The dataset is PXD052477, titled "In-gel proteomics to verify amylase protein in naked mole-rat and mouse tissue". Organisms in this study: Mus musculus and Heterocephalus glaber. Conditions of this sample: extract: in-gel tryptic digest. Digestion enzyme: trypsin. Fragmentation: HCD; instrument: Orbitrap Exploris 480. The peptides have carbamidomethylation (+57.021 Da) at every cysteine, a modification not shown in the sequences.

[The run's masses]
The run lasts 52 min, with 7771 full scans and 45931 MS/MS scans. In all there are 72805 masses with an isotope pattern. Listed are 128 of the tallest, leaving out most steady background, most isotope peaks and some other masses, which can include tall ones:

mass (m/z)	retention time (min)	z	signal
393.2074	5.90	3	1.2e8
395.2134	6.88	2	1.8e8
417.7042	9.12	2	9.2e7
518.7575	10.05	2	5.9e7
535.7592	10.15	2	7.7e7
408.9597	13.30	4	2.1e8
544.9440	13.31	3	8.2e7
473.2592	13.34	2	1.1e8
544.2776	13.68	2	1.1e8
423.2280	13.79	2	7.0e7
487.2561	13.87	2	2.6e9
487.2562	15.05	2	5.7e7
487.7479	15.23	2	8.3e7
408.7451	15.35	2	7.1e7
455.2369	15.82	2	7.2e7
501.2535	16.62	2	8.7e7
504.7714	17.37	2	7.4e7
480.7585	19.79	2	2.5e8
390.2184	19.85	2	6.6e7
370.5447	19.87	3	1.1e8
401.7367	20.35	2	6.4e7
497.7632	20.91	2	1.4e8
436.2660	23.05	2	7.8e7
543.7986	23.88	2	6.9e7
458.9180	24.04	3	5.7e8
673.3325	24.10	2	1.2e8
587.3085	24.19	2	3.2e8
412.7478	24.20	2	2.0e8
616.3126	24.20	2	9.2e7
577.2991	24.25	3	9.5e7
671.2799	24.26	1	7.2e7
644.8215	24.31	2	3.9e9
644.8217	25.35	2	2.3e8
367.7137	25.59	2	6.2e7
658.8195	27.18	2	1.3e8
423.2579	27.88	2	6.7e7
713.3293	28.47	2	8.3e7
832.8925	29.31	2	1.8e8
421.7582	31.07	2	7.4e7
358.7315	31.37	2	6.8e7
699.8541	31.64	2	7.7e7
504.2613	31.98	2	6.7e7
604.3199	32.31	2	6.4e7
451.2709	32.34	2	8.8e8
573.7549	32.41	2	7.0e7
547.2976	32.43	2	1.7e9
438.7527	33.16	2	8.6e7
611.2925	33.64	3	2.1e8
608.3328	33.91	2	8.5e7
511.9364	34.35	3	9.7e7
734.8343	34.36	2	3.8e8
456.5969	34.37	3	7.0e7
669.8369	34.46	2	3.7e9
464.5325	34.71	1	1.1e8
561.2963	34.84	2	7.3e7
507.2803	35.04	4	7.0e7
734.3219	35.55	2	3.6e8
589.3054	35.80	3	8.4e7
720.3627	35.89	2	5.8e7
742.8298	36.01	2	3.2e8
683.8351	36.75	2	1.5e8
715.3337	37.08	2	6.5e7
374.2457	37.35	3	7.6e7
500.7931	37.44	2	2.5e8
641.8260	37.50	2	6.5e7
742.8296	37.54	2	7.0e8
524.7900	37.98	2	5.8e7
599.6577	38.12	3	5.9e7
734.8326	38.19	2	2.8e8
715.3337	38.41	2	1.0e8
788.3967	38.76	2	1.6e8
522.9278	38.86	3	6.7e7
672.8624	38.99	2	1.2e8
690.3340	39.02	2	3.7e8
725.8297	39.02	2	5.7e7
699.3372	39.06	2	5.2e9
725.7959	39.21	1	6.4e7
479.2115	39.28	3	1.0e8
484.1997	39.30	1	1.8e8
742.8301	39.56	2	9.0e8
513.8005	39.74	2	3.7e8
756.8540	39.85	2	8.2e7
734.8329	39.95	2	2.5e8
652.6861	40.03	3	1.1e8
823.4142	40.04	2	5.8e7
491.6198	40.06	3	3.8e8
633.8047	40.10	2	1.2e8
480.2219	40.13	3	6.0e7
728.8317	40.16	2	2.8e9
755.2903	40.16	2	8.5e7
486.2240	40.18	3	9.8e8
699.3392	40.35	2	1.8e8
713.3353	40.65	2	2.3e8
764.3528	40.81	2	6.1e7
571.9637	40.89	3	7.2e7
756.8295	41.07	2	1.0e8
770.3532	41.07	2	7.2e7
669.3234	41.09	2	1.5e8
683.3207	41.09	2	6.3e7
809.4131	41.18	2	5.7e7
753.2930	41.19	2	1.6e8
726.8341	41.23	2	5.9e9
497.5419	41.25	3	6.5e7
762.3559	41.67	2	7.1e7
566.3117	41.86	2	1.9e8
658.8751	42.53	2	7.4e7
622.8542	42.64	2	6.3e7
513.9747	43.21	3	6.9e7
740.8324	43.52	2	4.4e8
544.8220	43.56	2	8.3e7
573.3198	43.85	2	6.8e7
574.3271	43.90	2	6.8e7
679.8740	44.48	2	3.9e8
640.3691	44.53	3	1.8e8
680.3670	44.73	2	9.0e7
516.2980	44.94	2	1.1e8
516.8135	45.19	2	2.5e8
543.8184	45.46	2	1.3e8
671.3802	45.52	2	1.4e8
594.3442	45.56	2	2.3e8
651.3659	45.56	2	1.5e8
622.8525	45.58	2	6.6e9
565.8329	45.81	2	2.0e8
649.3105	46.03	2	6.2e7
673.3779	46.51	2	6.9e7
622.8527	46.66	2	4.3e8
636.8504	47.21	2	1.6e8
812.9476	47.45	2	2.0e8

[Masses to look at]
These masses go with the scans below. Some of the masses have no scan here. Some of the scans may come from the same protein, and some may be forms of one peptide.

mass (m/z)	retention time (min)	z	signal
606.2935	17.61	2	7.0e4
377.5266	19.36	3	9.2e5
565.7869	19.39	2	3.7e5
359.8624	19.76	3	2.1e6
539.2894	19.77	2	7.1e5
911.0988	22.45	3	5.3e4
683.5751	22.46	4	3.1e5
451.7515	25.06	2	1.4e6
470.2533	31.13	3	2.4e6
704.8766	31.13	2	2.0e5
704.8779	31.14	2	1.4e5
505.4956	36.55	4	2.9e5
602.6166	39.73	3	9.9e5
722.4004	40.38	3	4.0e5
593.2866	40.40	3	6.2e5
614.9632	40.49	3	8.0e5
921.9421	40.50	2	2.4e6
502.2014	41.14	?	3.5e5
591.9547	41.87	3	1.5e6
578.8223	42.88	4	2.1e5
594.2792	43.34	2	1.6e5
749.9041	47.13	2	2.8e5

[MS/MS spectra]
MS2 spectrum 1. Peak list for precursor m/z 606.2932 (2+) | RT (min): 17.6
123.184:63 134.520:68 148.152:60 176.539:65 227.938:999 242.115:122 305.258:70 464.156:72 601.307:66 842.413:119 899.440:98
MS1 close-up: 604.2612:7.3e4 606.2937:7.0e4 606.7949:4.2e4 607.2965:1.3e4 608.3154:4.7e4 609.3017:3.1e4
Ranking:
- [Acetyl]-AGAAGPGSGPGSAGR (fairly confident, 90%)
Protein: Serine/threonine-protein phosphatase 2A 65 kDa regulatory subunit A beta isoform isoform X2 (Ppp2r1b, A0AAX6RB36, Heterocephalus glaber)
Interpreted peaks: y7 = 601.307, y10 = 842.413, y11 = 899.440, b3 = 242.115

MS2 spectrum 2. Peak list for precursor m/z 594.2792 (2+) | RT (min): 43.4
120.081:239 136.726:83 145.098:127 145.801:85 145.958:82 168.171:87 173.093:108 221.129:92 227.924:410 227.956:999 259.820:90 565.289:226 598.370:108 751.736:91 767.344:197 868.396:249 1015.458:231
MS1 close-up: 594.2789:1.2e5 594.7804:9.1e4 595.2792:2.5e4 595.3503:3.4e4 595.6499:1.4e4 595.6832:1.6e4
Ranking:
- TAFTSDGWFR (fairly confident, 90%)
Protein: Acyl-CoA synthetase family member 3, mitochondrial (GW7_12433, G5API9, Heterocephalus glaber)
Interpreted peaks: y4 = 565.289, y6 = 767.344, y7 = 868.396, y8 = 1015.458, b2 = 173.093, a2 = 145.098, imm. F = 120.081

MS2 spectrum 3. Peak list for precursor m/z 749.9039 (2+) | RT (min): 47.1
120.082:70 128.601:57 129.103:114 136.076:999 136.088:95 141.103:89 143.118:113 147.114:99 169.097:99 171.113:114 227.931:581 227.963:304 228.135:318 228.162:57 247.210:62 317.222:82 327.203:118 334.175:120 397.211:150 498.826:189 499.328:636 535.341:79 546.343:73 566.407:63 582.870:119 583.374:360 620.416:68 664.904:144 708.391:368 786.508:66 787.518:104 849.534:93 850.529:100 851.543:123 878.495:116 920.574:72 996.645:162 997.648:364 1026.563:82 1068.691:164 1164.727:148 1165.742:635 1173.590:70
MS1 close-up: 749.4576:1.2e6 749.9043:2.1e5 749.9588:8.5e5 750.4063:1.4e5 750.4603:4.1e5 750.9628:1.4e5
Ranking:
- INVFM[Oxidation]AVPTIYSK (leaning, 70%)
- other (doubtful, 30%)
Protein: Acyl-CoA synthetase family member 3, mitochondrial (GW7_12433, G5API9, Heterocephalus glaber), if the peptide is right
Interpreted peaks: y1 = 147.114, y3 = 397.211, y6 = 708.391, y8 = 878.495, b2 = 228.135, b3 = 327.203, y1-H2O = 129.103, imm. F = 120.082, imm. Y = 136.076

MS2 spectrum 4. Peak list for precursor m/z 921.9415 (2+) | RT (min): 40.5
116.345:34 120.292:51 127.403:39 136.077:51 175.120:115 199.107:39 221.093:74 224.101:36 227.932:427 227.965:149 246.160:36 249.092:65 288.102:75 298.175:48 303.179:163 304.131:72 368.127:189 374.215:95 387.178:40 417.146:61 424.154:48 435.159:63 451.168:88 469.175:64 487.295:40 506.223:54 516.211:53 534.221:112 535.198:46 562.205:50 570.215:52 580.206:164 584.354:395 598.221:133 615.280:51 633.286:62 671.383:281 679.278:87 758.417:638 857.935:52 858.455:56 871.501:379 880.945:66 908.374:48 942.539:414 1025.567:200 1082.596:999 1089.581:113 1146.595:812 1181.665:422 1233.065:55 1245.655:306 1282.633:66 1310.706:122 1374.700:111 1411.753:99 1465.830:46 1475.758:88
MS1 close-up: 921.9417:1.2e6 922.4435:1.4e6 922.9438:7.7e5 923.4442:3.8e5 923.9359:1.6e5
Ranking:
- YGM[Oxidation]TEVGM[Oxidation]ALSSPLAGAR (confident, 99%)
Protein: Acyl-CoA synthetase family member 3, mitochondrial (GW7_12433, G5API9, Heterocephalus glaber)
Interpreted peaks: y1 = 175.120, y2 = 246.160, y3 = 303.179, y4 = 374.215, y5 = 487.295, y6 = 584.354, y7 = 671.383, y8 = 758.417, y9 = 871.501, y10 = 942.539, y11 = 1089.581, y12 = 1146.595, y13 = 1245.655, y14 = 1374.700, y15 = 1475.758, b2 = 221.093, b3 = 368.127, b4 = 469.175, b5 = 598.221, y12-CH4SO = 1082.596, y13-CH4SO = 1181.665, y14-CH4SO = 1310.706, y15-CH4SO = 1411.753, b3-CH4SO = 304.131, b4-H2O = 451.168, b5-CH4SO = 534.221, b5-H2O = 580.206, b6-CH4SO = 633.286, b6-H2O = 679.278, int M[Oxidation]T = 249.092, int SPL = 298.175, int GM[Oxidation]TE = 435.159, imm. Y = 136.077

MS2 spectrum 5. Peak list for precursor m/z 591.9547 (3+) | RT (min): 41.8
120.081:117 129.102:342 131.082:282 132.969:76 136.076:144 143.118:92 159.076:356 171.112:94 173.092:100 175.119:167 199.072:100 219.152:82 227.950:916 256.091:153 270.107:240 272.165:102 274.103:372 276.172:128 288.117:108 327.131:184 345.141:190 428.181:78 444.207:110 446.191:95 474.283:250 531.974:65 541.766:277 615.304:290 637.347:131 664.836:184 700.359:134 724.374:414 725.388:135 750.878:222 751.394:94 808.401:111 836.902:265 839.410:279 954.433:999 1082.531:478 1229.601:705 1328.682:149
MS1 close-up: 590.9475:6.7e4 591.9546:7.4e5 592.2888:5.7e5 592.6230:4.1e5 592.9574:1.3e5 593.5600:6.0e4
Ranking:
- TGDTAVFKDDSYWIR (confident, 99%)
Protein: Acyl-CoA synthetase family member 3, mitochondrial (GW7_12433, G5API9, Heterocephalus glaber)
Interpreted peaks: y1 = 175.119, y3 = 474.283, y4 = 637.347, y5 = 724.374, y6 = 839.410, y7 = 954.433, y8 = 1082.531, y8 2+ = 541.766, y9 = 1229.601, y9 2+ = 615.304, y10 = 1328.682, y10 2+ = 664.836, y11 2+ = 700.359, y12 2+ = 750.878, y13 2+ = 808.401, y14 2+ = 836.902, b2 = 159.076, b3 = 274.103, b5 = 446.191, b3-H2O = 256.091, b5-H2O = 428.181, a2 = 131.082, int AV-CO = 143.118, int AV = 171.112, int TA = 173.092, int DTA-H2O = 270.107, int FK = 276.172, int DTA = 288.117, int GDTA = 345.141, imm. F = 120.081, imm. Y = 136.076

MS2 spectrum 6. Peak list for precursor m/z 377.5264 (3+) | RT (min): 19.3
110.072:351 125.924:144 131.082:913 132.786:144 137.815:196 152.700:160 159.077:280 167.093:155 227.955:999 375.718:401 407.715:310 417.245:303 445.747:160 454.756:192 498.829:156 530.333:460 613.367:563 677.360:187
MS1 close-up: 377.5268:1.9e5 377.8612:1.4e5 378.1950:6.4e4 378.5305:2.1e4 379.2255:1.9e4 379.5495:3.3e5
Ranking:
- SATGHM[Oxidation]LLER (confident, 99%)
Protein: Acyl-CoA synthetase family member 3, mitochondrial (GW7_12433, G5API9, Heterocephalus glaber)
Interpreted peaks: y3 = 417.245, y4 = 530.333, y5 = 677.360, y6 2+ = 407.715, b2 = 159.077, y5-CH4SO = 613.367, y6-CH4SO 2+ = 375.718, a2 = 131.082, imm. H = 110.072

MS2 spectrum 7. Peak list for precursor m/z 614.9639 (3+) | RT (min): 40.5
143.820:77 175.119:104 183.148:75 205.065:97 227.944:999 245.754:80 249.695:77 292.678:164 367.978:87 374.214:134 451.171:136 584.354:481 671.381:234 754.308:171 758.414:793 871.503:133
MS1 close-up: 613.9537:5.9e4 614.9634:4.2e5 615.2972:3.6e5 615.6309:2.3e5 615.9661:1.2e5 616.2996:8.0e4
Same neutral mass as scan 4, at another charge and at about the same time. The peaks in common include that scan's y1, y4, y6, y7, y8 and y9.
Ranking:
- YGM[Oxidation]TEVGM[Oxidation]ALSSPLAGAR (fairly confident, 90%)
Protein: Acyl-CoA synthetase family member 3, mitochondrial (GW7_12433, G5API9, Heterocephalus glaber)
Interpreted peaks: y1 = 175.119, y4 = 374.214, y6 = 584.354, y6 2+ = 292.678, y7 = 671.381, y8 = 758.414, y9 = 871.503, b7 = 754.308, int GM[Oxidation] = 205.065

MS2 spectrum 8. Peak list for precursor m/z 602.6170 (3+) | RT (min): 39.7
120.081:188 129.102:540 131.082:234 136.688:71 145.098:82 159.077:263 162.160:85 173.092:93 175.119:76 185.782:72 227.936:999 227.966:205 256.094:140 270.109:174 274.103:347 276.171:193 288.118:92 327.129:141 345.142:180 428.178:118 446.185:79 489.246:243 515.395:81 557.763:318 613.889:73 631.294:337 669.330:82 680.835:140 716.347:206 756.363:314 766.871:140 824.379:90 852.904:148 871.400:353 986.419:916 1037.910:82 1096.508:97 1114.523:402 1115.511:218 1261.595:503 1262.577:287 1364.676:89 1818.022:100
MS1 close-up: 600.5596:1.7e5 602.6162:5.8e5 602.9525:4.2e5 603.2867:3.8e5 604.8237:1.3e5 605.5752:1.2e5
Against scan 5, this peptide measures about 31.99 Da heavier. Recurring here: that scan's b2, b3, b5 and y1. Shifted by that mass: scan 5's y4 to 669.330, y5 to 756.363, y6 to 871.400, y7 to 986.419, y8 to 1114.523.
Ranking:
- TGDTAVFKDDSYW[Dioxidation]IR (fairly confident, 85%)
- other (doubtful, 15%)
Protein: Acyl-CoA synthetase family member 3, mitochondrial (GW7_12433, G5API9, Heterocephalus glaber)
Interpreted peaks: y1 = 175.119, y4 = 669.330, y5 = 756.363, y6 = 871.400, y7 = 986.419, y8 = 1114.523, y8 2+ = 557.763, y9 = 1261.595, y9 2+ = 631.294, y10 2+ = 680.835, y11 2+ = 716.347, y12 2+ = 766.871, y13 2+ = 824.379, y14 2+ = 852.904, b2 = 159.077, b3 = 274.103, b5 = 446.185, y3-NH3 = 489.246, y8-H2O = 1096.508, b3-H2O = 256.094, b5-H2O = 428.178, a2 = 131.082, int TA-CO = 145.098, int TA = 173.092, int DTA-H2O = 270.109, int FK = 276.171, int DTA = 288.118, int GDTA = 345.142, imm. F = 120.081

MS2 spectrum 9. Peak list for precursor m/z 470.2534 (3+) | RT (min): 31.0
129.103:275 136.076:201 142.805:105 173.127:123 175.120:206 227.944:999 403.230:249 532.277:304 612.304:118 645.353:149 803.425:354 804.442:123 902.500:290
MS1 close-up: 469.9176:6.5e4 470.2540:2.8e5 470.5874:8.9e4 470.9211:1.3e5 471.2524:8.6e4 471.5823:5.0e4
Ranking:
- TGGYKVSALEVER (confident, 99%)
Protein: Acyl-CoA synthetase family member 3, mitochondrial (GW7_12433, G5API9, Heterocephalus glaber)
Interpreted peaks: y1 = 175.120, y3 = 403.230, y4 = 532.277, y5 = 645.353, y7 = 803.425, y8 = 902.500, imm. Y = 136.076

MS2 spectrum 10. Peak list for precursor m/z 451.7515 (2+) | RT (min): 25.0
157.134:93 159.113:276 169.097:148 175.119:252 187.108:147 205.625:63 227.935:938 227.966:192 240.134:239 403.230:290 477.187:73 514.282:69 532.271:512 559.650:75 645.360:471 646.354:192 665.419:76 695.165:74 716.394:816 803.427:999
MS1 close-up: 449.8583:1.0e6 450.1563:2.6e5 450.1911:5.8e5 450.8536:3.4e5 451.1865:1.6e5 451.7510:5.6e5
Relative to scan 9, this peptide measures about 506.25 Da lighter. Shared peaks include that scan's y1, y3, y4, y5 and y7.
Ranking:
- VSALEVER (confident, 99%)
Protein: Acyl-CoA synthetase family member 3, mitochondrial (GW7_12433, G5API9, Heterocephalus glaber)
Interpreted peaks: y1 = 175.119, y3 = 403.230, y4 = 532.271, y5 = 645.360, y6 = 716.394, y7 = 803.427, b2 = 187.108, b2-H2O = 169.097, b3-H2O = 240.134, a2 = 159.113

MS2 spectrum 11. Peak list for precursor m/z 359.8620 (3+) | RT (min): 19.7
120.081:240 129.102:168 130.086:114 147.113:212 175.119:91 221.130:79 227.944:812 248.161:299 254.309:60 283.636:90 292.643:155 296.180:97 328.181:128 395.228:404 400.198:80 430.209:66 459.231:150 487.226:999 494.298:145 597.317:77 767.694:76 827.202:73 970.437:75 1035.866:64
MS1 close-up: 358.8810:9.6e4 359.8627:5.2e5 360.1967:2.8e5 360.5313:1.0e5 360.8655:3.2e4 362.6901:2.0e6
Ranking:
- SDRAGPVFTK (confident, 99%)
Protein: Acyl-CoA synthetase family member 3, mitochondrial (GW7_12433, G5API9, Heterocephalus glaber)
Interpreted peaks: y1 = 147.113, y2 = 248.161, y3 = 395.228, y4 = 494.298, y5 2+ = 296.180, b4 = 430.209, b5 = 487.226, b6 2+ = 292.643, y1-H2O = 129.102, y1-NH3 = 130.086, b6-H2O 2+ = 283.636, a5 = 459.231, int DRAG = 400.198, imm. F = 120.081

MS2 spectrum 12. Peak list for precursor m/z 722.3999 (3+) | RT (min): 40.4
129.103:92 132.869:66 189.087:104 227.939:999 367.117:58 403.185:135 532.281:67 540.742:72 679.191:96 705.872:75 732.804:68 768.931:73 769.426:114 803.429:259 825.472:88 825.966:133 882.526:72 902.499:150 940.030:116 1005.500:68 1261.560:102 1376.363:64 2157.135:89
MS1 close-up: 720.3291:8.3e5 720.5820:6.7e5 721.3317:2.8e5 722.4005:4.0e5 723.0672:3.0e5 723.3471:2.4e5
Compared with scan 9, the neutral mass is about 756.44 Da heavier. Recurring here: that scan's y4, y7 and y8.
Ranking:
- TSVDIIKTGGYKVSALEVER (fairly confident, 90%)
Protein: Acyl-CoA synthetase family member 3, mitochondrial (GW7_12433, G5API9, Heterocephalus glaber)
Interpreted peaks: y4 = 532.281, y7 = 803.429, y8 = 902.499, y14 2+ = 768.931, y15 2+ = 825.472, b2 = 189.087, b4 = 403.185, y14 2+ iso1 = 769.426, y15 2+ iso1 = 825.966

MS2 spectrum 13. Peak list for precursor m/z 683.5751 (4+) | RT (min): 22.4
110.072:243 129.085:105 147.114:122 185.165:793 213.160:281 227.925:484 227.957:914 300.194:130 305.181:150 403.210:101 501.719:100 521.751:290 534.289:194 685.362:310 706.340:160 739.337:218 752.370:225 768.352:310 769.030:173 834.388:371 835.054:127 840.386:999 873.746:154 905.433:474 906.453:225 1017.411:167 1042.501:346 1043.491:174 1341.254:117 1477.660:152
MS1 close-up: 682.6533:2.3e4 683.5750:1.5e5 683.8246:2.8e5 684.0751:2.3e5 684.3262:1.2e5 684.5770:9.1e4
Ranking:
- IVSESPQRDGCPYTVHAQGDTQGTK (fairly confident, 90%)
Protein: Acyl-CoA synthetase family member 3, mitochondrial (GW7_12433, G5API9, Heterocephalus glaber)
Interpreted peaks: y1 = 147.114, y3 = 305.181, y5 = 534.289, y7 = 706.340, y8 = 834.388, y9 = 905.433, y10 = 1042.501, y10 2+ = 521.751, y20 3+ = 739.337, y21 3+ = 768.352, y23 3+ = 840.386, b2 = 213.160, b3 = 300.194, a2 = 185.165, imm. H = 110.072

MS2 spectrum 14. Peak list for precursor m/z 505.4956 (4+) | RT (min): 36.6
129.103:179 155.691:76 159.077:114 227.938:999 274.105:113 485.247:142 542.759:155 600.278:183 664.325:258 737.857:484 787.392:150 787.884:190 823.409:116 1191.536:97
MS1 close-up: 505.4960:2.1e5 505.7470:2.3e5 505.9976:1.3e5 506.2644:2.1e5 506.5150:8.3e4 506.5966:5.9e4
Compared with scan 8, this peptide measures about 213.12 Da heavier. The peaks in common include scan 8's b2 and b3. Moved by the same mass, divided by the ion's charge: scan 8's y8 2+ to 664.325 (y10 2+ here), y9 2+ to 737.857 (y11 2+ here), y10 2+ to 787.392 (y12 2+ here).
Ranking:
- TGDTAVFKDDSYW[Dioxidation]IRGR (leaning, 80%)
- other (doubtful, 20%)
Protein: Acyl-CoA synthetase family member 3, mitochondrial (GW7_12433, G5API9, Heterocephalus glaber), if the peptide is right
Interpreted peaks: y7 2+ = 485.247, y8 2+ = 542.759, y9 2+ = 600.278, y10 2+ = 664.325, y11 2+ = 737.857, y12 2+ = 787.392, b2 = 159.077, b3 = 274.105

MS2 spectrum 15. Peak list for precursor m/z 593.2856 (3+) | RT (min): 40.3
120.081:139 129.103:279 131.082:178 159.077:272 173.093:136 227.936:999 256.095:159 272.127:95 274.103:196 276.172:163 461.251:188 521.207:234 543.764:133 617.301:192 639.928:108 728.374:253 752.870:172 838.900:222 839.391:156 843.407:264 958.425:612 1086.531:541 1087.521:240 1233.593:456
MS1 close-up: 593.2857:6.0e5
Against scan 5, this peptide measures about 3.99 Da heavier. Shared peaks include scan 5's b2 and b3. Moved by the same mass, divided by the ion's charge: scan 5's y5 to 728.374, y6 to 843.407, y7 to 958.425, y8 to 1086.531, y8 2+ to 543.764.
Ranking:
- TGDTAVFKDDSYW[Trp->Kynurenin]IR (fairly confident, 85%)
- other (doubtful, 15%)
Protein: Acyl-CoA synthetase family member 3, mitochondrial (GW7_12433, G5API9, Heterocephalus glaber)
Interpreted peaks: y5 = 728.374, y6 = 843.407, y7 = 958.425, y8 = 1086.531, y8 2+ = 543.764, y9 = 1233.593, y9 2+ = 617.301, y12 2+ = 752.870, y14 2+ = 838.900, b2 = 159.077, b3 = 274.103, y3-NH3 = 461.251, b3-H2O = 256.095, a2 = 131.082, int TA = 173.093, int FK = 276.172, imm. F = 120.081

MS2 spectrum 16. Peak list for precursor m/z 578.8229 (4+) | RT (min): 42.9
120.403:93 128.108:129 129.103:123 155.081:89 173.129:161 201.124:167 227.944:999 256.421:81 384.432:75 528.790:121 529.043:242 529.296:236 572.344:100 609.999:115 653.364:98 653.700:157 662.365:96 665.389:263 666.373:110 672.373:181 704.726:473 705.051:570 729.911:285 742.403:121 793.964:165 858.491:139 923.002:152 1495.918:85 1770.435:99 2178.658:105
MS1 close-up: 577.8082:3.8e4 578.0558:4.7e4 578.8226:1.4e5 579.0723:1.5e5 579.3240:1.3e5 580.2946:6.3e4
Ranking:
- VTPGLEEKEGELLVRGPSVFR (confident, 99%)
Protein: Acyl-CoA synthetase family member 3, mitochondrial (GW7_12433, G5API9, Heterocephalus glaber)
Interpreted peaks: y6 = 662.365, y12 2+ = 665.389, y13 2+ = 729.911, y14 2+ = 793.964, y15 2+ = 858.491, y16 2+ = 923.002, y17 3+ = 653.364, y18 3+ = 672.373, y19 3+ = 704.726, b2 = 201.124, a2 = 173.129, y17 3+ iso1 = 653.700

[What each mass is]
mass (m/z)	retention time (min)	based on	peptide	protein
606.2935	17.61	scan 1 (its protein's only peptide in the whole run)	[Acetyl]-AGAAGPGSGPGSAGR	Ppp2r1b (rests on one peptide)
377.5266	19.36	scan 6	SATGHM[Oxidation]LLER	Acyl-CoA synthetase family member 3, mitochondrial (G5API9)
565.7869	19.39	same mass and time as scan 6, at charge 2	SATGHM[Oxidation]LLER	Acyl-CoA synthetase family member 3, mitochondrial (G5API9)
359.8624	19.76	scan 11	SDRAGPVFTK	Acyl-CoA synthetase family member 3, mitochondrial (G5API9)
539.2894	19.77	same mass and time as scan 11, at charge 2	SDRAGPVFTK	Acyl-CoA synthetase family member 3, mitochondrial (G5API9)
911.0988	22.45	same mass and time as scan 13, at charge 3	IVSESPQRDGCPYTVHAQGDTQGTK	Acyl-CoA synthetase family member 3, mitochondrial (G5API9)
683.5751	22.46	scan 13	IVSESPQRDGCPYTVHAQGDTQGTK	Acyl-CoA synthetase family member 3, mitochondrial (G5API9)
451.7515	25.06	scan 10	VSALEVER	Acyl-CoA synthetase family member 3, mitochondrial (G5API9)
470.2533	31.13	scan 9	TGGYKVSALEVER	Acyl-CoA synthetase family member 3, mitochondrial (G5API9)
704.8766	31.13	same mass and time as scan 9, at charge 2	TGGYKVSALEVER	Acyl-CoA synthetase family member 3, mitochondrial (G5API9)
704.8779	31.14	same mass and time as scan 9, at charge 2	TGGYKVSALEVER	Acyl-CoA synthetase family member 3, mitochondrial (G5API9)
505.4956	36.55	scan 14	TGDTAVFKDDSYW[Dioxidation]IRGR (uncertain)	Acyl-CoA synthetase family member 3, mitochondrial (G5API9), if the peptide is right
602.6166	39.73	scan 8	TGDTAVFKDDSYW[Dioxidation]IR	Acyl-CoA synthetase family member 3, mitochondrial (G5API9)
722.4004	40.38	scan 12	TSVDIIKTGGYKVSALEVER	Acyl-CoA synthetase family member 3, mitochondrial (G5API9)
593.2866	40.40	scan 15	TGDTAVFKDDSYW[Trp->Kynurenin]IR	Acyl-CoA synthetase family member 3, mitochondrial (G5API9)
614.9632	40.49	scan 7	YGM[Oxidation]TEVGM[Oxidation]ALSSPLAGAR	Acyl-CoA synthetase family member 3, mitochondrial (G5API9)
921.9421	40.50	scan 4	YGM[Oxidation]TEVGM[Oxidation]ALSSPLAGAR	Acyl-CoA synthetase family member 3, mitochondrial (G5API9)
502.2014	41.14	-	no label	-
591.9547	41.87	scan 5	TGDTAVFKDDSYWIR	Acyl-CoA synthetase family member 3, mitochondrial (G5API9)
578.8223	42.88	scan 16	VTPGLEEKEGELLVRGPSVFR	Acyl-CoA synthetase family member 3, mitochondrial (G5API9)
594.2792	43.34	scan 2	TAFTSDGWFR	Acyl-CoA synthetase family member 3, mitochondrial (G5API9)
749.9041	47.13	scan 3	INVFM[Oxidation]AVPTIYSK (uncertain)	Acyl-CoA synthetase family member 3, mitochondrial (G5API9), if the peptide is right

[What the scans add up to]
- Scans 2, 4, 5, 6, 7, 8, 9, 10, 11, 12, 13, 15 and 16: 10 peptides of Acyl-CoA synthetase family member 3, mitochondrial (GW7_12433, G5API9, Heterocephalus glaber). These scans cover residues 40-49, 498-525, 541-586, 597-621 and 624-643 of its 793 residues. Scans 3 and 14 may belong here too.